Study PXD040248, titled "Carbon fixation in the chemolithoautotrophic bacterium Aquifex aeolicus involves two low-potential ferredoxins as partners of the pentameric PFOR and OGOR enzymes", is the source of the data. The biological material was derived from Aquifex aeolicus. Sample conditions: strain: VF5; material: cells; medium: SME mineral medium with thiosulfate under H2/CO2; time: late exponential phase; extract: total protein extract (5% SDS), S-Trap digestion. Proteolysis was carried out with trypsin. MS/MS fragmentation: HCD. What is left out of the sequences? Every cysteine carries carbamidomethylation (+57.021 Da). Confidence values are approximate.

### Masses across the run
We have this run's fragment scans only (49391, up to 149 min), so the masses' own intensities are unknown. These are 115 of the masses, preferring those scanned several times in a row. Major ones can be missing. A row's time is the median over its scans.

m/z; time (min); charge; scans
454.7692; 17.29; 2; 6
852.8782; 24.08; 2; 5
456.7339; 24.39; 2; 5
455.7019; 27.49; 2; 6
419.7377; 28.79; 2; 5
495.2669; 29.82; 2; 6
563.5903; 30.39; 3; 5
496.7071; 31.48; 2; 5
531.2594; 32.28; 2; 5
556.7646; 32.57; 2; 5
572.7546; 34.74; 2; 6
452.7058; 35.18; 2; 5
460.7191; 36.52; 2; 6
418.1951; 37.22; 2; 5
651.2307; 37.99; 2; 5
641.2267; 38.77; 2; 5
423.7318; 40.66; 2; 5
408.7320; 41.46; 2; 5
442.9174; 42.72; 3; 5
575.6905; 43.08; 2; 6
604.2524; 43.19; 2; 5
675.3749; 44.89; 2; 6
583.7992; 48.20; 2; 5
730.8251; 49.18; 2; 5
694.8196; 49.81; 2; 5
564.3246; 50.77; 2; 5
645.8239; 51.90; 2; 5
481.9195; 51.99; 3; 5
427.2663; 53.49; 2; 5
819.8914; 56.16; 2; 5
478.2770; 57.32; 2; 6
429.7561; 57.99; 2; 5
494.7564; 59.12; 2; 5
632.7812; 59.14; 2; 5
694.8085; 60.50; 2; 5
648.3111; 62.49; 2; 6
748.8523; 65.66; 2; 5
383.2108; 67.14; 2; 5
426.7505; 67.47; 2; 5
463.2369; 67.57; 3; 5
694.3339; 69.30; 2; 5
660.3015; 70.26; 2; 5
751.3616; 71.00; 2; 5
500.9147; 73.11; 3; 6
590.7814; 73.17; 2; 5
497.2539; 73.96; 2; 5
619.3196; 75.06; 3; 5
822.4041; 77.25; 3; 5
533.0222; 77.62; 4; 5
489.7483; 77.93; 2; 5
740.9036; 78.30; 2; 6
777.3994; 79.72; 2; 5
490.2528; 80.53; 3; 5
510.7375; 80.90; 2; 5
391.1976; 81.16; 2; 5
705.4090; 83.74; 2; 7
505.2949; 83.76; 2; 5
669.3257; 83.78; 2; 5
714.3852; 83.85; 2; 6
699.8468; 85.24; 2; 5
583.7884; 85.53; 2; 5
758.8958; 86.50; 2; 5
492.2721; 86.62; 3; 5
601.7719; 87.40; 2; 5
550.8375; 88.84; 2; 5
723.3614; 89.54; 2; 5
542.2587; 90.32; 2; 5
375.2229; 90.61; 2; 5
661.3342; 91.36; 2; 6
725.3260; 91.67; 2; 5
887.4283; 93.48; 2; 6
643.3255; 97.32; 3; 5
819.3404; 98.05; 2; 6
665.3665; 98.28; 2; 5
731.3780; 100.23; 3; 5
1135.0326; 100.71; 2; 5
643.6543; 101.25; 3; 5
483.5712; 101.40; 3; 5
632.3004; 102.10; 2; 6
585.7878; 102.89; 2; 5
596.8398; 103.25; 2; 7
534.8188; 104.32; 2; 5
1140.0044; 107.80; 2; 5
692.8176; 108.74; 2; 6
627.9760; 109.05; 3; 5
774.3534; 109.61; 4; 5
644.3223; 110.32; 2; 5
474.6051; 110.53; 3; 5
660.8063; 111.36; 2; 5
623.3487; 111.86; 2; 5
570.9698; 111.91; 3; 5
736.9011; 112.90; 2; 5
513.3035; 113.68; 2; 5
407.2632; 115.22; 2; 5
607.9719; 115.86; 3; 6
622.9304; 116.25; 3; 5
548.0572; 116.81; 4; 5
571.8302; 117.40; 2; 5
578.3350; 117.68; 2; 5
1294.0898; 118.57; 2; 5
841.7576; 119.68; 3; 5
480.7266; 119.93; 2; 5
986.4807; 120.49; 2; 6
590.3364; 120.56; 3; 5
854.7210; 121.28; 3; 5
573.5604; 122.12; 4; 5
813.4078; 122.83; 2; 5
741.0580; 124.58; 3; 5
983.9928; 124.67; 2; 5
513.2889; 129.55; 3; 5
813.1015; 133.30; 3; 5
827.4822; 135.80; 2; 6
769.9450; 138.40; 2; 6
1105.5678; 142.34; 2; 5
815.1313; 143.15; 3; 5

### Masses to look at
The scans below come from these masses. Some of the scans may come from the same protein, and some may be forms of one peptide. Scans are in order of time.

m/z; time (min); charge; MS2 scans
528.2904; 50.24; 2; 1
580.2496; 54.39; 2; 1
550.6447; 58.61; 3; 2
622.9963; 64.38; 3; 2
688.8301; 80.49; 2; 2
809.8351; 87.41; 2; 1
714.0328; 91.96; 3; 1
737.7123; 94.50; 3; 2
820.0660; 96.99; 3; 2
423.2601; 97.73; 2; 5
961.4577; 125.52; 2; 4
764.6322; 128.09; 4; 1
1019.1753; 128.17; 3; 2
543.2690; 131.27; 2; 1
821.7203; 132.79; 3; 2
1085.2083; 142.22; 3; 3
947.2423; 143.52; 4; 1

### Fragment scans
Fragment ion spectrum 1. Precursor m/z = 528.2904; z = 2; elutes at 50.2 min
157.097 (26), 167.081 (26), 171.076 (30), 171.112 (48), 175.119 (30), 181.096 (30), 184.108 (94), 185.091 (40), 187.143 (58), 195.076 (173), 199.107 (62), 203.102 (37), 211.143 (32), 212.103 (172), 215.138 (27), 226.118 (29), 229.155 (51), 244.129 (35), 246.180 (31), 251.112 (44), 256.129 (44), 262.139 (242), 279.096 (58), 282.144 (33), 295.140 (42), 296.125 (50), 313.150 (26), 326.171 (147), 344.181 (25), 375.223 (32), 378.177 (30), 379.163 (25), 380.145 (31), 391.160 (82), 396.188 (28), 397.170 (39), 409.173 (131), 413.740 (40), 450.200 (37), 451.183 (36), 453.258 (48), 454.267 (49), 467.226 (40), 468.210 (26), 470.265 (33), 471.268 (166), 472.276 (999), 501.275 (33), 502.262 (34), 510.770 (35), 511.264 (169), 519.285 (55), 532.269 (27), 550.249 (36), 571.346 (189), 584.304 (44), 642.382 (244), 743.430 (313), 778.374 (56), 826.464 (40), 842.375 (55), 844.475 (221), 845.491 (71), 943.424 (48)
Top hit: NPTTAVPIDK [0.99]
Protein: Hydrogenase small subunit (mbhS1, O66894)
Fragment ions: y2 at 262.139, y3 at 375.223, y4 at 472.276, y5 at 571.346, y6 at 642.382, y7 at 743.430, y8 at 844.475, y9^2 at 471.268, b2 at 212.103, b3 at 313.150, b6 at 584.304, y2-H2O at 244.129, y4-H2O at 454.267, y8-H2O at 826.464, y8-H2O^2 at 413.740, b2-NH3 at 195.076, b3-H2O at 295.140, b3-NH3 at 296.125, b4-H2O at 396.188, b4-NH3 at 397.170, b5-H2O at 467.226, b5-NH3 at 468.210, a2 at 184.108, prec-H2O^2 at 519.285, internal AV at 171.112, internal PT-H2O at 181.096, internal TT-H2O at 185.091, internal PT at 199.107, internal TT at 203.102, internal PI at 211.143, internal PID at 326.171

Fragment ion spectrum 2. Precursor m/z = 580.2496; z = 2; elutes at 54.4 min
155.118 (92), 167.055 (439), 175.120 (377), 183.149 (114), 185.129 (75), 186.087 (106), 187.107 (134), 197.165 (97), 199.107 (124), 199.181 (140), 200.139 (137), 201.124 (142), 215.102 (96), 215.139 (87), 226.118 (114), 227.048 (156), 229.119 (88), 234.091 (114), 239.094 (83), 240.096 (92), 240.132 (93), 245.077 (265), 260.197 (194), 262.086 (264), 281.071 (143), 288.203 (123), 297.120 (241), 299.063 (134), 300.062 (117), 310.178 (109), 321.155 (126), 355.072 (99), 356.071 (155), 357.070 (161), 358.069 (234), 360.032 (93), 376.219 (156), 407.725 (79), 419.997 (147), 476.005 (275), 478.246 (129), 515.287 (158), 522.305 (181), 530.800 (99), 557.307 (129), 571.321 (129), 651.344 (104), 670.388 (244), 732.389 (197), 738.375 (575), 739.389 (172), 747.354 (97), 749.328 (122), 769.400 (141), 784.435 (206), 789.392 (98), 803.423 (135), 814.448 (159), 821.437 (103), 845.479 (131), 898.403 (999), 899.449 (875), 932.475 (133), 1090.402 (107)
Top hit: TCCSESFIR [0.99]
Protein: Hydrogenase small subunit (mbhS1, O66894)
Fragment ions: y1 at 175.120, y2 at 288.203, y4 at 522.305, y5 at 651.344, y6 at 738.375, y7 at 898.403, b2 at 262.086, a2 at 234.091

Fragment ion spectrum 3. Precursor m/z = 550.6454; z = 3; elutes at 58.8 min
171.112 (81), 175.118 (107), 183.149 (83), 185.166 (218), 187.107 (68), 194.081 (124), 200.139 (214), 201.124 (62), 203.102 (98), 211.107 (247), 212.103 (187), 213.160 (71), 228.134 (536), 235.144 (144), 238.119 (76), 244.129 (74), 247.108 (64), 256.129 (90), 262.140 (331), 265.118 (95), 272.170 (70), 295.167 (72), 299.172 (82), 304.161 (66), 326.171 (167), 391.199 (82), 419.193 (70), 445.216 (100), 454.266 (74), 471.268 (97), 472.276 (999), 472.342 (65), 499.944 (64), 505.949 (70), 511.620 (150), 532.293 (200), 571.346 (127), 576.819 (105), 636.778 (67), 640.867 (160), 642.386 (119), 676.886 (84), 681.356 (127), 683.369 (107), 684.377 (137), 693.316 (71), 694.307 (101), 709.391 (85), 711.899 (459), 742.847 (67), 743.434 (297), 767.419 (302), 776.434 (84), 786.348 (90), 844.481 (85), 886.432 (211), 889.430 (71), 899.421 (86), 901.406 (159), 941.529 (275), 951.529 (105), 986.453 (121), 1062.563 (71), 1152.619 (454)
Against scan 1, this peptide measures about 594.35 Da heavier. Shared peaks include scan 1's y2, y4, y5, y6, y7, y8 and y9^2.
Top hit: VQAAKPNPTTAVPIDK [0.99]
Protein: Hydrogenase small subunit (mbhS1, O66894)
Fragment ions: y2 at 262.140, y4 at 472.276, y5 at 571.346, y6 at 642.386, y7 at 743.434, y8 at 844.481, y9 at 941.529, y9^2 at 471.268, y11 at 1152.619, y11^2 at 576.819, y12^2 at 640.867, y14^2 at 711.899, b2 at 228.134, b3 at 299.172, b7 at 709.391, y2-H2O at 244.129, y4-H2O at 454.266, y15-NH3^2 at 767.419, b2-NH3 at 211.107, b11-NH3 at 1062.563, a2 at 200.139, internal AV at 171.112, internal TT at 203.102, internal PN at 212.103, internal PID at 326.171

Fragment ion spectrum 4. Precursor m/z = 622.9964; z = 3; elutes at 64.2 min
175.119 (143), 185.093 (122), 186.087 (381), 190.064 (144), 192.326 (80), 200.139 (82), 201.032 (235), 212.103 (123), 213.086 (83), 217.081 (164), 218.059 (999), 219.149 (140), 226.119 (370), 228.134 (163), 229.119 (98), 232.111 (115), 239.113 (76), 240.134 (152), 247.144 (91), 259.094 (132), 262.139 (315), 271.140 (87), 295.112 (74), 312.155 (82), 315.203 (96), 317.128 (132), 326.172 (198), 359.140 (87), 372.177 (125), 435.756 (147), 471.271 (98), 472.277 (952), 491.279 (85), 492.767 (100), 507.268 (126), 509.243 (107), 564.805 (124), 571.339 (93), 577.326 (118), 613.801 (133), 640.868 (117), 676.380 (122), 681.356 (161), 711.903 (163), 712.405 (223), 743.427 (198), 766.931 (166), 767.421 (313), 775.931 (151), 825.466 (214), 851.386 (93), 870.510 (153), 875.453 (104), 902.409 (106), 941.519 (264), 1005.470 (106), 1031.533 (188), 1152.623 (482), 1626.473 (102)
Relative to scan 3, this peptide measures about 217.05 Da heavier. Recurring here: scan 3's y4, y5, y7, y9, y9^2, y11, y12^2 and y14^2.
Top hit: GCVQAAKPNPTTAVPIDK [0.99]
Protein: Hydrogenase small subunit (mbhS1, O66894)
Fragment ions: y2 at 262.139, y4 at 472.277, y5 at 571.339, y7 at 743.427, y9 at 941.519, y9^2 at 471.271, y11 at 1152.623, y12^2 at 640.868, y13^2 at 676.380, y14^2 at 711.903, y15^2 at 775.931, y16^2 at 825.466, b2 at 218.059, b3 at 317.128, y15-H2O^2 at 766.931, y15-NH3^2 at 767.421, a2 at 190.064, internal AK at 200.139, internal PN at 212.103, internal VQ at 228.134, internal ID at 229.119, internal QAA at 271.140, internal PID at 326.172, y14^2 isotope at 712.405

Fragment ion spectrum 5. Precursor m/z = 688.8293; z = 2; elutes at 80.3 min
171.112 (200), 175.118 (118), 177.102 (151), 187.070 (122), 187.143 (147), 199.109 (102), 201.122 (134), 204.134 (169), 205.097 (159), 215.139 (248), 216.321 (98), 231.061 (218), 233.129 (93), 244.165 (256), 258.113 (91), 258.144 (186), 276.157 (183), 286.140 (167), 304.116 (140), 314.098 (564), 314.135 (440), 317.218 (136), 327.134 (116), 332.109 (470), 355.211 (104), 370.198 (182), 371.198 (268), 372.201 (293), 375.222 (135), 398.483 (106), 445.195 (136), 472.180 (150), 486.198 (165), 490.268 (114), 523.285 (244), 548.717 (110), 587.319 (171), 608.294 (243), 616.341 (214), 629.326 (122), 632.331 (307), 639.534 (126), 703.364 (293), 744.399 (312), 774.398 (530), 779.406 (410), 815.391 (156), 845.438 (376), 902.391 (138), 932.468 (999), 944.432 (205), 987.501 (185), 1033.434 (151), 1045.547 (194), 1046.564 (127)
Top hit: DDTLSAAAGEAVEK [0.99]
Protein: Hydrogenase small subunit (mbhS1, O66894)
Fragment ions: y2 at 276.157, y3 at 375.222, y6 at 632.331, y7 at 703.364, y8 at 774.398, y9 at 845.438, y10 at 932.468, y11 at 1045.547, y11^2 at 523.285, b2 at 231.061, b3 at 332.109, b4 at 445.195, y2-H2O at 258.144, b3-H2O at 314.098, a3 at 304.116, internal AV at 171.112, internal GE at 187.070, internal TL-CO at 187.143, internal LS at 201.122, internal TL at 215.139

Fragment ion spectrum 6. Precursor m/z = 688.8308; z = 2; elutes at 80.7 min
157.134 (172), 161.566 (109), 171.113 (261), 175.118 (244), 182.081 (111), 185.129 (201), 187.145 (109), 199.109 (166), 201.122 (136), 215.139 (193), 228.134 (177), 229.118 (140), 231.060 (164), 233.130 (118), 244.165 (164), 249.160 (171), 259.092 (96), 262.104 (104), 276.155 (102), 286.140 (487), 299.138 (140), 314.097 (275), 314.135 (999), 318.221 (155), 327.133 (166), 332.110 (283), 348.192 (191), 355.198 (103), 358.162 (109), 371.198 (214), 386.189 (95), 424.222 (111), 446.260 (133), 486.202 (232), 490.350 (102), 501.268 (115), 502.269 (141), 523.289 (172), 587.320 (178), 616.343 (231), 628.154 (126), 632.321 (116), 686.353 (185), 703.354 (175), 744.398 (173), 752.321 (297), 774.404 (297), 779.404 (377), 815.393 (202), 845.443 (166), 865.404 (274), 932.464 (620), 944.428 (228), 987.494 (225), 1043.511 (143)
Same precursor as scan 5 and at about the same time. Shared peaks include scan 5's b3, y2, y6, y7, y8, y9, y10 and y11^2.
Top hit: DDTLSAAAGEAVEK [0.99]
Protein: Hydrogenase small subunit (mbhS1, O66894)
Fragment ions: y2 at 276.155, y4 at 446.260, y6 at 632.321, y7 at 703.354, y8 at 774.404, y9 at 845.443, y10 at 932.464, y11^2 at 523.289, b2 at 231.060, b3 at 332.110, b3-H2O at 314.097

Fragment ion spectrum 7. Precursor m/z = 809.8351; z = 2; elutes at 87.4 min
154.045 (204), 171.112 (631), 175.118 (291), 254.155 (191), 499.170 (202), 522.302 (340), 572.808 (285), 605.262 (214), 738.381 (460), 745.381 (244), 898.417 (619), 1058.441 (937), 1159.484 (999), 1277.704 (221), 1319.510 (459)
Relative to scan 2, this peptide measures about 459.17 Da heavier. Recurring here: that scan's y1, y4, y6 and y7.
Top hit: GLECTCCSESFIR [0.99]
Protein: Hydrogenase small subunit (mbhS1, O66894)
Fragment ions: y1 at 175.118, y4 at 522.302, y6 at 738.381, y7 at 898.417, y8 at 1058.441, y9 at 1159.484, y10 at 1319.510, b2 at 171.112

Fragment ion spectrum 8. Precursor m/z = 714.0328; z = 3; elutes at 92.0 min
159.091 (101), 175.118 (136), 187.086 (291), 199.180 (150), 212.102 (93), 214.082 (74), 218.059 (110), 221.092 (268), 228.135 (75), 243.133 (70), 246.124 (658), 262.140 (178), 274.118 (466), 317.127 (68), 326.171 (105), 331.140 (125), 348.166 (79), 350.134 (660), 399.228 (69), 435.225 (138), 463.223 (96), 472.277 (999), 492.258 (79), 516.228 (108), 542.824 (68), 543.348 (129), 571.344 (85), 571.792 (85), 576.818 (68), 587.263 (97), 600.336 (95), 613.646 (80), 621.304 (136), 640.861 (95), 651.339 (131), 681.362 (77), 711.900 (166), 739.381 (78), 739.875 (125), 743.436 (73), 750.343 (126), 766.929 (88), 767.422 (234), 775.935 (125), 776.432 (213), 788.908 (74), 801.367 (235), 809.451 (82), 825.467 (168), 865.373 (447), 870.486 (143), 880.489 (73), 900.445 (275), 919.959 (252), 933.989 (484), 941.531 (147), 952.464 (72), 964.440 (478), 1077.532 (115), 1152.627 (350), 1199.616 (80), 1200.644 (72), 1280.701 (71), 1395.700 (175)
Compared with scan 4, the neutral mass is about 273.11 Da heavier. The peaks in common include scan 4's y5, y7, y9, y11, y12^2, y14^2, y15^2 and y16^2.
Top hit: SWGCVQAAKPNPTTAVPIDK [0.99]
Protein: Hydrogenase small subunit (mbhS1, O66894)
Fragment ions: y2 at 262.140, y4 at 472.277, y5 at 571.344, y7 at 743.436, y9 at 941.531, y11 at 1152.627, y11^2 at 576.818, y12^2 at 640.861, y14^2 at 711.900, y15^2 at 775.935, y16^2 at 825.467, y18^2 at 933.989, b2 at 274.118, b3 at 331.140, y15-H2O^2 at 766.929, y15-NH3^2 at 767.422, a2 at 246.124, internal PN at 212.102, internal GC at 218.059, internal VQ at 228.135, internal GCV at 317.127, internal PID at 326.171, immonium W at 159.091, y15^2 isotope at 776.432

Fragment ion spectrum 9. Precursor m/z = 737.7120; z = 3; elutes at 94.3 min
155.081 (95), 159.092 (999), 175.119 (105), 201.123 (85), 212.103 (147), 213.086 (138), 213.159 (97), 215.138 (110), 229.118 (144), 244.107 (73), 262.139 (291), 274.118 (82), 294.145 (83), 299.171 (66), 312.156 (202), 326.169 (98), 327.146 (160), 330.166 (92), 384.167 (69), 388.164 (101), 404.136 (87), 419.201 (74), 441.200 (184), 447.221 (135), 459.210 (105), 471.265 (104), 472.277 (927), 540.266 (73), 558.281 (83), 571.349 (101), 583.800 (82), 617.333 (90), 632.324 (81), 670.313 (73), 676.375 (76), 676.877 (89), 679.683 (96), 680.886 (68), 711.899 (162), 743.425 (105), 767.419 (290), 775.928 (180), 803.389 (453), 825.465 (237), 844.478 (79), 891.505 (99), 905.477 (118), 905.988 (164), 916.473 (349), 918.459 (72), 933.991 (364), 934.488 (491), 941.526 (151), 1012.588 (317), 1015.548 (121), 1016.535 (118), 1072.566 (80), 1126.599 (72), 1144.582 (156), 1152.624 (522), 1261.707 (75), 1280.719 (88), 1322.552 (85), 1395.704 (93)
Compared with scan 8, the neutral mass is about 71.04 Da heavier. The peaks in common include scan 8's y5, y7, y9, y11, y14^2, y15^2, y16^2 and y18^2. Shifted by that mass, divided by the ion's charge: that scan's y12^2 to 676.375 (y13^2 here).
Top hit: ASWGCVQAAKPNPTTAVPIDK [0.99]
Protein: Hydrogenase small subunit (mbhS1, O66894)
Fragment ions: y2 at 262.139, y4 at 472.277, y5 at 571.349, y7 at 743.425, y8 at 844.478, y9 at 941.526, y9^2 at 471.265, y11 at 1152.624, y12 at 1280.719, y13^2 at 676.375, y14^2 at 711.899, y15^2 at 775.928, y16^2 at 825.465, y17^2 at 905.477, y18^2 at 933.991, y15-NH3^2 at 767.419, b3-H2O at 327.146, b4-H2O at 384.167, internal ID-CO at 201.123, internal PN at 212.103, internal ID at 229.118, internal WG at 244.107, internal SW at 274.118, internal VQA at 299.171, internal PID at 326.169, internal CVQ at 388.164, internal WGC at 404.136, immonium W at 159.092, y13^2 isotope at 676.877, y18^2 isotope at 934.488

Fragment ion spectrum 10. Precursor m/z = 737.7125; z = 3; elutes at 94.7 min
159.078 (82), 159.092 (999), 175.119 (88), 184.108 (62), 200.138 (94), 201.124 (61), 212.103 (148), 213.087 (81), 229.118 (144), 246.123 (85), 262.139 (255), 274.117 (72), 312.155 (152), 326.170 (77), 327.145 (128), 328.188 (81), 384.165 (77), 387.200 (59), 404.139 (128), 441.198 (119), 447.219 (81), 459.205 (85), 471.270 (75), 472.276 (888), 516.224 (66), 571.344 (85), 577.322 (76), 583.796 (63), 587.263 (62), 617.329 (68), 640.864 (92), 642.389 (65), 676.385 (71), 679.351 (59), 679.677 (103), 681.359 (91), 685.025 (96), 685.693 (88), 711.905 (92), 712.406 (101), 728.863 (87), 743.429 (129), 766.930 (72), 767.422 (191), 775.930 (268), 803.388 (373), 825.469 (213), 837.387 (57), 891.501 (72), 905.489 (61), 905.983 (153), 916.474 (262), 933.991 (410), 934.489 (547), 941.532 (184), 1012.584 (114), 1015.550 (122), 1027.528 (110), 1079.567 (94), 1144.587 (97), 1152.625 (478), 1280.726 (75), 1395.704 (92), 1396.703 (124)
Same precursor as scan 9 and at about the same time. The peaks in common include scan 9's y11, y12, y13^2, y14^2, y15^2, y16^2, y17^2 and y18^2.
Top hit: ASWGCVQAAKPNPTTAVPIDK [0.99]
Protein: Hydrogenase small subunit (mbhS1, O66894)
Fragment ions: y2 at 262.139, y4 at 472.276, y5 at 571.344, y6 at 642.389, y7 at 743.429, y9 at 941.532, y9^2 at 471.270, y11 at 1152.625, y12 at 1280.726, y12^2 at 640.864, y13^2 at 676.385, y14^2 at 711.905, y15^2 at 775.930, y16^2 at 825.469, y17^2 at 905.489, y18^2 at 933.991, y19^3 at 685.025, b2 at 159.078, y15-H2O^2 at 766.930, y15-NH3^2 at 767.422, b3-H2O at 327.145, b4-H2O at 384.165, internal PN-CO at 184.108, internal AK at 200.138, internal ID-CO at 201.124, internal PN at 212.103, internal ID at 229.118, internal SW-CO at 246.123, internal SW at 274.117, internal PID at 326.170, internal WGC at 404.139, internal CVQA at 459.205, immonium W at 159.092, y14^2 isotope at 712.406, y18^2 isotope at 934.489

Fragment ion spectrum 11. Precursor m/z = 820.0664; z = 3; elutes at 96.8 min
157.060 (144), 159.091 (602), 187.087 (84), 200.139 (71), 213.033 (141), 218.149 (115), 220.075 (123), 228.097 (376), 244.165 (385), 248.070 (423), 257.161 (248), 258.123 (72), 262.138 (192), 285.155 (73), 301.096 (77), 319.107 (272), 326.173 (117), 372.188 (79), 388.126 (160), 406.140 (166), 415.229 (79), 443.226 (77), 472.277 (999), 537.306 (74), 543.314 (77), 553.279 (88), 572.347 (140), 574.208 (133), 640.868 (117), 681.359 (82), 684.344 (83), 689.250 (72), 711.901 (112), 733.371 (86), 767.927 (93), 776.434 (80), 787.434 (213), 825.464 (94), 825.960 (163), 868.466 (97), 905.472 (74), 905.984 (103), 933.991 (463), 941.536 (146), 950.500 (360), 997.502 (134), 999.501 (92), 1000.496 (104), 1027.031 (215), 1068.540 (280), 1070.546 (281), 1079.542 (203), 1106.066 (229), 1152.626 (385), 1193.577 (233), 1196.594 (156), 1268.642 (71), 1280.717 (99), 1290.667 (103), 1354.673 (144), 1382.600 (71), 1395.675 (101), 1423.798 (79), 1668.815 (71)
Relative to scan 10, this peptide measures about 247.06 Da heavier. Recurring here: scan 10's y9, y11, y12, y12^2, y14^2, y16^2, y17^2 and y18^2. Shifted by that mass: scan 10's b2 to 406.140 (b4 here).
Top hit: SCASWGCVQAAKPNPTTAVPIDK [0.99]
Protein: Hydrogenase small subunit (mbhS1, O66894)
Fragment ions: y2 at 262.138, y4 at 472.277, y9 at 941.536, y11 at 1152.626, y12 at 1280.717, y12^2 at 640.868, y14^2 at 711.901, y16^2 at 825.464, y17^2 at 905.472, y18^2 at 933.991, y19^2 at 1027.031, y20^2 at 1070.546, y21^2 at 1106.066, b2 at 248.070, b3 at 319.107, b4 at 406.140, b3-H2O at 301.096, b4-H2O at 388.126, b5-H2O at 574.208, a2 at 220.075, internal AK at 200.139, internal PID at 326.173, immonium W at 159.091, y16^2 isotope at 825.960

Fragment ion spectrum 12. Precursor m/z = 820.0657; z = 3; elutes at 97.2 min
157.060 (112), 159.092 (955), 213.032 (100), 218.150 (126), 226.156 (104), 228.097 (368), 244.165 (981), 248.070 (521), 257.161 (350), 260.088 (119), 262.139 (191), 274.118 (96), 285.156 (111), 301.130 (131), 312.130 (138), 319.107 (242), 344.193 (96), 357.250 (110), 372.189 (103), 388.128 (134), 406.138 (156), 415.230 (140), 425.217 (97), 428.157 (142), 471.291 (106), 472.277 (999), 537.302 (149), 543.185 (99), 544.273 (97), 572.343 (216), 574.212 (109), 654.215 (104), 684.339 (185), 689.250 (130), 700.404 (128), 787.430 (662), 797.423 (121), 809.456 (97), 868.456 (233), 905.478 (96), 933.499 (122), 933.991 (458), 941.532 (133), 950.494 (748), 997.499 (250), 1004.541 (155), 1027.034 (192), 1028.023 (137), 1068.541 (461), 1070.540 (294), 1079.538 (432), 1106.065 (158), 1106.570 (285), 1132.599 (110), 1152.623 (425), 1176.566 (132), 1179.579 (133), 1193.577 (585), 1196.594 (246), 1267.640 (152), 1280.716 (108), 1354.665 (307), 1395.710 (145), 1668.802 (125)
The same precursor as scan 11 and at about the same time. Recurring here: scan 11's y9, y11, y12, y17^2, y18^2, y19^2, y20^2 and y21^2.
Top hit: SCASWGCVQAAKPNPTTAVPIDK [0.90]
Protein: Hydrogenase small subunit (mbhS1, O66894)
Fragment ions: y2 at 262.139, y4 at 472.277, y9 at 941.532, y11 at 1152.623, y12 at 1280.716, y17^2 at 905.478, y18^2 at 933.991, y19^2 at 1027.034, y20^2 at 1070.540, y21^2 at 1106.065, b2 at 248.070, b3 at 319.107, b4 at 406.138, b4-H2O at 388.128, b5-H2O at 574.212, immonium W at 159.092, y21^2 isotope at 1106.570

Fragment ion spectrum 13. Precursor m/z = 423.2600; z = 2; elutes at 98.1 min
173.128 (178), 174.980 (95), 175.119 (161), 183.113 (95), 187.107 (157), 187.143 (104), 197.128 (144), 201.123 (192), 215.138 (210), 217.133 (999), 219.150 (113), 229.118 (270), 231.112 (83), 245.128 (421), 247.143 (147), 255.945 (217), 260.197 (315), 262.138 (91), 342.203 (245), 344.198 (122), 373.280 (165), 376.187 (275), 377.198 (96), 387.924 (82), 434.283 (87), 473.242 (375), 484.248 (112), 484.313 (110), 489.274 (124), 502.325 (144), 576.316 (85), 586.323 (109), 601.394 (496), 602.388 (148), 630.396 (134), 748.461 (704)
Top hit: PFVEILK [0.99]
Protein: Hydrogenase small subunit (mbhS1, O66894)
Fragment ions: y2 at 260.197, y3 at 373.280, y4 at 502.325, y5 at 601.394, y6 at 748.461, b2 at 245.128, b3 at 344.198, b4 at 473.242, b5 at 586.323, y4-H2O at 484.313, a2 at 217.133, internal VE-CO at 201.123, internal FV-CO at 219.150, internal VE at 229.118, internal FV at 247.143, internal VEI at 342.203, internal FVE at 376.187, internal FVEI at 489.274

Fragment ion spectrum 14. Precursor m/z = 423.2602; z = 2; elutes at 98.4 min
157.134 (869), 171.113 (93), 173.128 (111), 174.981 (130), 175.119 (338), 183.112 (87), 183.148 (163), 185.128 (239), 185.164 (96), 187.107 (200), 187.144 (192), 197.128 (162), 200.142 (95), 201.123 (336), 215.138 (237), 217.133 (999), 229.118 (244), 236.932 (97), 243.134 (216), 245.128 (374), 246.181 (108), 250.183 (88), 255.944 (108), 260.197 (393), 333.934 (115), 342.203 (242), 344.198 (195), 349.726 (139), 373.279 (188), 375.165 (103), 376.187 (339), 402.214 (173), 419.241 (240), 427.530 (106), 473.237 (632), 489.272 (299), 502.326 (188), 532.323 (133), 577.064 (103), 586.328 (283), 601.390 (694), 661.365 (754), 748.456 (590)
Same precursor as scan 13 and at about the same time. The peaks in common include scan 13's b3, b4, b5, y2, y3, y4, y5 and y6.
Top hit: PFVEILK [0.98]
Protein: Hydrogenase small subunit (mbhS1, O66894)
Fragment ions: y2 at 260.197, y3 at 373.279, y4 at 502.326, y5 at 601.390, y6 at 748.456, b2 at 245.128, b3 at 344.198, b4 at 473.237, b5 at 586.328, a2 at 217.133, internal VEI at 342.203, internal FVE at 376.187, internal FVEI at 489.272

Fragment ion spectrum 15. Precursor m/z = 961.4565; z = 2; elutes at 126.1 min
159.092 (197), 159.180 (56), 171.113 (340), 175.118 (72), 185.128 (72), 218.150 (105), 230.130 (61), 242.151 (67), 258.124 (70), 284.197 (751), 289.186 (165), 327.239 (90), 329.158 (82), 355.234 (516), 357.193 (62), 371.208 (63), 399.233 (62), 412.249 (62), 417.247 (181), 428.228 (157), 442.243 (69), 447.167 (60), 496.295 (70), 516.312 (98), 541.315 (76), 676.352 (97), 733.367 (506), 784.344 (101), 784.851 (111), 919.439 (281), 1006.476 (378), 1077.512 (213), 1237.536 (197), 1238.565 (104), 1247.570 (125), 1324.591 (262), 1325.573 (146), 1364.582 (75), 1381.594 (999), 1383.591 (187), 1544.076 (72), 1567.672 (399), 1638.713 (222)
Top hit: AVIAWGSCASWGCVQAAK [0.99]
Protein: Hydrogenase small subunit (mbhS1, O66894)
Fragment ions: y2 at 218.150, y3 at 289.186, y4 at 417.247, y5 at 516.312, y6 at 676.352, y7 at 733.367, y8 at 919.439, y9 at 1006.476, y10 at 1077.512, y11 at 1237.536, y12 at 1324.591, y13 at 1381.594, y14 at 1567.672, y14^2 at 784.344, y15 at 1638.713, b2 at 171.113, b3 at 284.197, b4 at 355.234, b5 at 541.315, y4-H2O at 399.233, y13-NH3 at 1364.582, a4 at 327.239, internal IA at 185.128, internal AW-CO at 230.130, internal AW at 258.124, internal IAW at 371.208, internal IAWG at 428.228, immonium W at 159.092, y14^2 isotope at 784.851

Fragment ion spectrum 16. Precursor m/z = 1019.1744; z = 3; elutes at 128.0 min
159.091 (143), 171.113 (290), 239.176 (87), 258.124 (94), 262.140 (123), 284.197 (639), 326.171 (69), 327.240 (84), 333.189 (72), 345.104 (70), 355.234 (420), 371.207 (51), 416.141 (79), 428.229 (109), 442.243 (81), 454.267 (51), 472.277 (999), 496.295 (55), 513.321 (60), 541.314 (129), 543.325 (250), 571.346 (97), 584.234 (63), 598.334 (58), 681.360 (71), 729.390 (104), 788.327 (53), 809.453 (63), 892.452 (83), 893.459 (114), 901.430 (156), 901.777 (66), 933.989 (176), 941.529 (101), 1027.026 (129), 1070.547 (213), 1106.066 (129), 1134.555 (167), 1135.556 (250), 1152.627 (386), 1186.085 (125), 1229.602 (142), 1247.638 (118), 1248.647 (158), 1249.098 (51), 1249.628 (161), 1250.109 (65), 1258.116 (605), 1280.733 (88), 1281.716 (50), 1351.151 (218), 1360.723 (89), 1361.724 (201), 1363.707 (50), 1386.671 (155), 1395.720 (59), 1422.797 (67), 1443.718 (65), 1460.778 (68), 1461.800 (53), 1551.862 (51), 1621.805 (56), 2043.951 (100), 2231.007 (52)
Relative to scan 11, the neutral mass is about 597.32 Da heavier. Shared peaks include that scan's y4, y9, y11, y12, y18^2, y19^2, y20^2 and y21^2.
Top hit: AVIAWGSCASWGCVQAAKPNPTTAVPIDK [0.99]
Protein: Hydrogenase small subunit (mbhS1, O66894)
Fragment ions: y2 at 262.140, y4 at 472.277, y5 at 571.346, y9 at 941.529, y11 at 1152.627, y12 at 1280.733, y14 at 1422.797, y18^2 at 933.989, y19^2 at 1027.026, y20^2 at 1070.547, y21^2 at 1106.066, y22^2 at 1186.085, y23^2 at 1229.602, y24^2 at 1258.116, y25^2 at 1351.151, y26^2 at 1386.671, b2 at 171.113, b3 at 284.197, b4 at 355.234, b5 at 541.314, b6 at 598.334, y4-H2O at 454.267, y24-H2O^2 at 1249.098, a4 at 327.240, a5 at 513.321, internal AW at 258.124, internal PID at 326.171, internal IAW at 371.207, internal IAWG at 428.229, immonium W at 159.091

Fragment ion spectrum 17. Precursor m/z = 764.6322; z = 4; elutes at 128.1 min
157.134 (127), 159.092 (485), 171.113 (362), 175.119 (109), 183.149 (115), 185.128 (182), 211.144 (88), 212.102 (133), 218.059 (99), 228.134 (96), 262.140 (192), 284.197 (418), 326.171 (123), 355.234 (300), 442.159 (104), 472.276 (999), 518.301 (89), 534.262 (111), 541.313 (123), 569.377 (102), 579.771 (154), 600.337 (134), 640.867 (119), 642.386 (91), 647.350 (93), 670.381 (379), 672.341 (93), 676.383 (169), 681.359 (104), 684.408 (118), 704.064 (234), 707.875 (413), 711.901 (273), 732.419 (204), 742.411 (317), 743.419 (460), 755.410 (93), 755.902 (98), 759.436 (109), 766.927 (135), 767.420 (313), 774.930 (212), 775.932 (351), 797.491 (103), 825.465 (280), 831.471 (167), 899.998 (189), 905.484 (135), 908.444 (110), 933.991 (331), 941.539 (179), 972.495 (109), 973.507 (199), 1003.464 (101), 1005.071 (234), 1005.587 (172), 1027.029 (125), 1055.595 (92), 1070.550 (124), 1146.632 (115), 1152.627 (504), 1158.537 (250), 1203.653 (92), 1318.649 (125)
Same neutral mass as scan 16, in a different charge state and at about the same time. The peaks in common include that scan's b5, y2, y4, y9, y11, y18^2, y19^2 and y20^2.
Top hit: AVIAWGSCASWGCVQAAKPNPTTAVPIDK [0.99]
Protein: Hydrogenase small subunit (mbhS1, O66894)
Fragment ions: y2 at 262.140, y4 at 472.276, y6 at 642.386, y9 at 941.539, y11 at 1152.627, y12^2 at 640.867, y13^2 at 676.383, y14^2 at 711.901, y15^2 at 775.932, y16^2 at 825.465, y17^2 at 905.484, y18^2 at 933.991, y19^2 at 1027.029, y20^2 at 1070.550, b2 at 171.113, b3 at 284.197, b4 at 355.234, b5 at 541.313, b10 at 1003.464, y15-H2O^2 at 766.927, y15-NH3^2 at 767.420, internal IA-CO at 157.134, internal PI-CO at 183.149, internal IA at 185.128, internal PI at 211.144, internal PN at 212.102, internal GC at 218.059, internal VQ at 228.134, internal PID at 326.171, immonium W at 159.092

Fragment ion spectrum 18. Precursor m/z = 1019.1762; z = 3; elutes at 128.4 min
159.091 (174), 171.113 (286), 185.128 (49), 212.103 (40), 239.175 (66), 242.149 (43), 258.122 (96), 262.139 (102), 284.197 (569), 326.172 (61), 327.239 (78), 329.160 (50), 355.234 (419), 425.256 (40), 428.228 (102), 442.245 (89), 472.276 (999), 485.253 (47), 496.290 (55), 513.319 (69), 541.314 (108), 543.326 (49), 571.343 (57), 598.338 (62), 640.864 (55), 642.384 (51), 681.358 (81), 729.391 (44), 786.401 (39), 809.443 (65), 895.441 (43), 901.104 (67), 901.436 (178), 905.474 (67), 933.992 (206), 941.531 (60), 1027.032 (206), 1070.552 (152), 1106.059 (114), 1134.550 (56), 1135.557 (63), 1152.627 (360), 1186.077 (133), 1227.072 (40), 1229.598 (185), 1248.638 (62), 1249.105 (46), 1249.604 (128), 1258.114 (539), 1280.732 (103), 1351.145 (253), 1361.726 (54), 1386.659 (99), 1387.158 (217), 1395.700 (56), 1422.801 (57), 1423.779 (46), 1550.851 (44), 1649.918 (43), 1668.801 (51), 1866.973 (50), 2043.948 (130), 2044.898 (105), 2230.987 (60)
The same precursor as scan 16 and at about the same time. Shared peaks include that scan's y19^2, y20^2, y21^2, y22^2, y23^2, y24^2, y25^2 and y26^2.
Top hit: AVIAWGSCASWGCVQAAKPNPTTAVPIDK [0.99]
Protein: Hydrogenase small subunit (mbhS1, O66894)
Fragment ions: y2 at 262.139, y4 at 472.276, y5 at 571.343, y6 at 642.384, y9 at 941.531, y11 at 1152.627, y12 at 1280.732, y12^2 at 640.864, y14 at 1422.801, y15 at 1550.851, y16 at 1649.918, y17^2 at 905.474, y18 at 1866.973, y18^2 at 933.992, y19^2 at 1027.032, y20^2 at 1070.552, y21^2 at 1106.059, y22^2 at 1186.077, y23^2 at 1229.598, y24^2 at 1258.114, y25^2 at 1351.145, y26^2 at 1386.659, b2 at 171.113, b3 at 284.197, b4 at 355.234, b5 at 541.314, b6 at 598.338, y24-H2O^2 at 1249.105, y24-NH3^2 at 1249.604, a4 at 327.239, a5 at 513.319, internal IA at 185.128, internal PN at 212.103, internal AW at 258.122, internal PID at 326.172, internal IAWG at 428.228, immonium W at 159.091, y26^2 isotope at 1387.158

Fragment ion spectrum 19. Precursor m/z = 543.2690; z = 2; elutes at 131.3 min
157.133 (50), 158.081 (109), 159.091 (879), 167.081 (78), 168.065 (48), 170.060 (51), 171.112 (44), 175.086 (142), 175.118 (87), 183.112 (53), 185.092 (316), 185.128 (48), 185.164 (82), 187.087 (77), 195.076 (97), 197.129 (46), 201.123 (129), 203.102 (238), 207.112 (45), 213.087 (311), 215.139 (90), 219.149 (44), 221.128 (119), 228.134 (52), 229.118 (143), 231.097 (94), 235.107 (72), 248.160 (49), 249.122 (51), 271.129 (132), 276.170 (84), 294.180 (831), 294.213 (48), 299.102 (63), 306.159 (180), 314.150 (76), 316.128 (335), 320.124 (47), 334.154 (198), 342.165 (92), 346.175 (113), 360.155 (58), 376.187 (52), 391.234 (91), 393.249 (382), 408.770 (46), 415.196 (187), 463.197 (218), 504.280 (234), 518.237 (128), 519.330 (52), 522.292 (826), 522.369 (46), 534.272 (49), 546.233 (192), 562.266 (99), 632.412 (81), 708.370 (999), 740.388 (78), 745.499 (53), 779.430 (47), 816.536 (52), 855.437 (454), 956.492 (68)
Top hit: ETFWEVFK [0.99]
Protein: Hydrogenase small subunit (mbhS1, O66894)
Fragment ions: y2 at 294.180, y3 at 393.249, y4 at 522.292, y5 at 708.370, y6 at 855.437, y7 at 956.492, b2 at 231.097, y2-H2O at 276.170, y4-H2O at 504.280, y5-NH3^2 at 346.175, b2-H2O at 213.087, b3-H2O at 360.155, b4-H2O at 546.233, a2 at 203.102, internal EV-CO at 201.123, internal TF-CO at 221.128, internal EV at 229.118, internal TF at 249.122, internal FW-CO at 306.159, internal WE at 316.128, internal FW at 334.154, internal EVF at 376.187, internal WEV at 415.196, internal FWE at 463.197, internal FWEV at 562.266, immonium W at 159.091

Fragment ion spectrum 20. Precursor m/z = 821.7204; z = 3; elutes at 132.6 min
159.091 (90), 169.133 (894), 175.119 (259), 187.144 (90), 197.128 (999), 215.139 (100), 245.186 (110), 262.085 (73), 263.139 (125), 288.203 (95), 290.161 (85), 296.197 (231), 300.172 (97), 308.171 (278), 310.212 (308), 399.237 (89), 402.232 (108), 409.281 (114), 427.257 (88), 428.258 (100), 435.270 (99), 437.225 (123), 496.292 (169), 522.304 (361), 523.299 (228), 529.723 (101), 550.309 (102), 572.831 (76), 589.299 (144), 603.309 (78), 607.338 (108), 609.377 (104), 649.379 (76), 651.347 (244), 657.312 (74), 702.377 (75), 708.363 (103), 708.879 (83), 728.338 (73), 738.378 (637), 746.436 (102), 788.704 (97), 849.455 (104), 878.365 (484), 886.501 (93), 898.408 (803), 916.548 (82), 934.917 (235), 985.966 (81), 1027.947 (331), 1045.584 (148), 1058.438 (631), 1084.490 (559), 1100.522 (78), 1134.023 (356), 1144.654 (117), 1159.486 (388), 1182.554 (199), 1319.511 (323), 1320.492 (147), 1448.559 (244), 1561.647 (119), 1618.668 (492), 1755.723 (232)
Against scan 7, the neutral mass is about 844.48 Da heavier. Shared peaks include that scan's y1, y4, y6, y7, y8, y9 and y10.
Top hit: VPVLWIHGLECTCCSESFIR [0.90]
Protein: Hydrogenase small subunit (mbhS1, O66894)
Fragment ions: y1 at 175.119, y2 at 288.203, y3 at 435.270, y4 at 522.304, y5 at 651.347, y6 at 738.378, y7 at 898.408, y8 at 1058.438, y8^2 at 529.723, y9 at 1159.486, y10 at 1319.511, y11 at 1448.559, y12 at 1561.647, y13 at 1618.668, y14 at 1755.723, y14^2 at 878.365, y16^2 at 1027.947, y17^2 at 1084.490, y18^2 at 1134.023, y19^2 at 1182.554, y19^3 at 788.704, b2 at 197.128, b3 at 296.197, b4 at 409.281, b10 at 1144.654, b10^2 at 572.831, a2 at 169.133, internal CT at 262.085, internal LW at 300.172, internal IHG at 308.171, internal PVL at 310.212, internal VLW at 399.237, internal PVLW at 496.292, internal LWIH at 550.309, internal PVLWI at 609.377, internal PVLWIH at 746.436, immonium W at 159.091

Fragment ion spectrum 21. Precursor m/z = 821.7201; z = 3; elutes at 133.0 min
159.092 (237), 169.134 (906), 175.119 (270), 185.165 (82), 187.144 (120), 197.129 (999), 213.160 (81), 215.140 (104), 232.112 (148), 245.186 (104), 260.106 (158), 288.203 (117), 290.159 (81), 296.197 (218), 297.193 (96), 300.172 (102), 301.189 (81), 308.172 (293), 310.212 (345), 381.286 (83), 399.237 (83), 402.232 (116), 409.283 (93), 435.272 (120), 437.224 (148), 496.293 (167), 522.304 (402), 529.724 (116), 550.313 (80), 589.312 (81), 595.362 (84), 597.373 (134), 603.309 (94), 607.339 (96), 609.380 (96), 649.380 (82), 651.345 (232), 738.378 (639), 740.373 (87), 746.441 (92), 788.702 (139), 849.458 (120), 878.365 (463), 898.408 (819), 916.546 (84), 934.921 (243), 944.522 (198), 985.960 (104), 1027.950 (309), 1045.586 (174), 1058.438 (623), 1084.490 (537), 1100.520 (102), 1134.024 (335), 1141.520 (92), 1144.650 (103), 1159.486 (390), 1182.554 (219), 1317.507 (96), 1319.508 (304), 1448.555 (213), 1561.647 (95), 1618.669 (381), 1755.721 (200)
The same precursor as scan 20 and at about the same time. Recurring here: that scan's y13, y14, y14^2, y16^2, y17^2, y18^2, y19^2 and y19^3.
Top hit: VPVLWIHGLECTCCSESFIR [0.90]
Protein: Hydrogenase small subunit (mbhS1, O66894)
Fragment ions: y1 at 175.119, y2 at 288.203, y3 at 435.272, y4 at 522.304, y5 at 651.345, y6 at 738.378, y7 at 898.408, y8 at 1058.438, y8^2 at 529.724, y9 at 1159.486, y10 at 1319.508, y11 at 1448.555, y12 at 1561.647, y13 at 1618.669, y14 at 1755.721, y14^2 at 878.365, y16^2 at 1027.950, y17^2 at 1084.490, y18^2 at 1134.024, y19^2 at 1182.554, y19^3 at 788.702, b2 at 197.129, b3 at 296.197, b4 at 409.283, b5 at 595.362, b10 at 1144.650, a2 at 169.134, a4 at 381.286, internal VL-CO at 185.165, internal VL at 213.160, internal LW at 300.172, internal IHG at 308.172, internal PVL at 310.212, internal VLW at 399.237, internal PVLW at 496.293, internal LWIH at 550.313, internal PVLWI at 609.380, immonium W at 159.092

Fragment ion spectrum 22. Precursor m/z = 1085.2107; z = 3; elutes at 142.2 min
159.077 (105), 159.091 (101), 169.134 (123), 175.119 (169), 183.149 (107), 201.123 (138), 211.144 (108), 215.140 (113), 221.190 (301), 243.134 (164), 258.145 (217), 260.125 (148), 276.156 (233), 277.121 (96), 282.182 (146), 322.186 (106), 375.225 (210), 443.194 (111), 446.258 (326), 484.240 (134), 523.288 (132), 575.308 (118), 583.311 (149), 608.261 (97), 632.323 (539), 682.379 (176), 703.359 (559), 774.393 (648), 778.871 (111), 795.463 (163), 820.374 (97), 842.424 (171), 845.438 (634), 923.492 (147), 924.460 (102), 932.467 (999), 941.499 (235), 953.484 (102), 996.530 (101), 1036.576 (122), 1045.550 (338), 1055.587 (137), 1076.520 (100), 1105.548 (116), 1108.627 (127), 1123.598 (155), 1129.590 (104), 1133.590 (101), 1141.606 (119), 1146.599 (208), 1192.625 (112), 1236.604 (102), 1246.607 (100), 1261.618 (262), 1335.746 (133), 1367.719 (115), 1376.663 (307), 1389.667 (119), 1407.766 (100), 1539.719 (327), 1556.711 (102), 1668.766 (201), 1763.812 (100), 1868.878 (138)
Compared with scan 6, the neutral mass is about 1876.96 Da heavier. Recurring here: that scan's y2, y4, y6, y7, y8, y9, y10 and y11^2.
Top hit: SATPLASDVVLSMISLEYDDTLSAAAGEAVEK [0.99]
Protein: Hydrogenase small subunit (mbhS1, O66894)
Fragment ions: y2 at 276.156, y3 at 375.225, y4 at 446.258, y5 at 575.308, y6 at 632.323, y7 at 703.359, y8 at 774.393, y9 at 845.438, y10 at 932.467, y11 at 1045.550, y11^2 at 523.288, y12 at 1146.599, y13 at 1261.618, y14 at 1376.663, y15 at 1539.719, y16 at 1668.766, y18 at 1868.878, b2 at 159.077, b3 at 260.125, b9 at 842.424, b10 at 941.499, b12 at 1141.606, y2-H2O at 258.145, y12-NH3 at 1129.590, y17-H2O at 1763.812, b10-H2O at 923.492, b11-H2O at 1036.576, b12-H2O at 1123.598, b14-H2O at 1367.719, internal PL-CO at 183.149, internal LS at 201.123, internal PL at 211.144, internal TL at 215.140, internal LE at 243.134, internal PLA at 282.182, internal PLASD at 484.240, internal PLASDV at 583.311

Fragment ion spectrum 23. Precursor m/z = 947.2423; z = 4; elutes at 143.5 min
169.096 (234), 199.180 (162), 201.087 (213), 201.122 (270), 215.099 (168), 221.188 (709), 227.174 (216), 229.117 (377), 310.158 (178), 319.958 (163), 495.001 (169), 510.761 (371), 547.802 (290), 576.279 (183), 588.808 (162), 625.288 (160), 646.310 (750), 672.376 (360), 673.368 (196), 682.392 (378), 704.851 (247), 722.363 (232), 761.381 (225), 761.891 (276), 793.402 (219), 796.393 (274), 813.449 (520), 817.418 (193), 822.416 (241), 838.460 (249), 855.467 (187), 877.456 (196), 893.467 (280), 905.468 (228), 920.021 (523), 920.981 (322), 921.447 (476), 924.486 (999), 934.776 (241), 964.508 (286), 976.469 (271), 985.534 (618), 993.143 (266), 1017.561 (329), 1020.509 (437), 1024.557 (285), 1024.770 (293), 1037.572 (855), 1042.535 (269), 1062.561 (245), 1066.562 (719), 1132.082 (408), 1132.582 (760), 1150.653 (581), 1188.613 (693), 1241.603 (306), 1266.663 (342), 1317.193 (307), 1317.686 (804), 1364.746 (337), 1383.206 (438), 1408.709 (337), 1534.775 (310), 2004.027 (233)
Top hit: VPGCPPIAEVMTGVIMYMVLFDRIPPLDSQGRPK selected as M+2 [0.90]
Protein: Hydrogenase small subunit (mbhS1, O66894)
Fragment ions: y6 at 672.376, y10^2 at 547.802, y12^2 at 682.392, y14^2 at 813.449, y18^2 at 1066.562, y19^2 at 1132.082, y20^2 at 1188.613, y22^2 at 1266.663, y23^2 at 1317.193, b9 at 921.447, b10 at 1020.509, b14 at 1408.709, y19^2 isotope at 1132.582, y23^2 isotope at 1317.686

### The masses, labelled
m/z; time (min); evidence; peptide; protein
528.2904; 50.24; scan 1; NPTTAVPIDK; mbhS1
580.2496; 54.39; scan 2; TCCSESFIR; mbhS1
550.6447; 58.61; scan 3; VQAAKPNPTTAVPIDK; mbhS1
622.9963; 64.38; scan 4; GCVQAAKPNPTTAVPIDK; mbhS1
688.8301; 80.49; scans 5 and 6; DDTLSAAAGEAVEK; mbhS1
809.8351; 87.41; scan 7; GLECTCCSESFIR; mbhS1
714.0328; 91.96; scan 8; SWGCVQAAKPNPTTAVPIDK; mbhS1
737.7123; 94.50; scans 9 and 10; ASWGCVQAAKPNPTTAVPIDK; mbhS1
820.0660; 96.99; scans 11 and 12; SCASWGCVQAAKPNPTTAVPIDK; mbhS1
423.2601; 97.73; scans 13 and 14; PFVEILK; mbhS1
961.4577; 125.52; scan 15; AVIAWGSCASWGCVQAAK; mbhS1
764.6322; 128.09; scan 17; AVIAWGSCASWGCVQAAKPNPTTAVPIDK; mbhS1
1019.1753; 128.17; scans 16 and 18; AVIAWGSCASWGCVQAAKPNPTTAVPIDK; mbhS1
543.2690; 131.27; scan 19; ETFWEVFK; mbhS1
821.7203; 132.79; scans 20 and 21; VPVLWIHGLECTCCSESFIR; mbhS1
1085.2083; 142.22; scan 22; SATPLASDVVLSMISLEYDDTLSAAAGEAVEK; mbhS1
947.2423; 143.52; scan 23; VPGCPPIAEVMTGVIMYMVLFDRIPPLDSQGRPK selected as M+2; mbhS1

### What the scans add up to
- Scans 1, 2, 3, 4, 5, 6, 7, 8, 9, 10, 11, 12, 13, 14, 15, 16, 17, 18, 19, 20, 21, 22 and 23: 16 peptides of Hydrogenase small subunit (mbhS1, O66894). These scans cover residues 2-9, 49-100, 136-142, 150-178 and 188-221 of its 353 residues.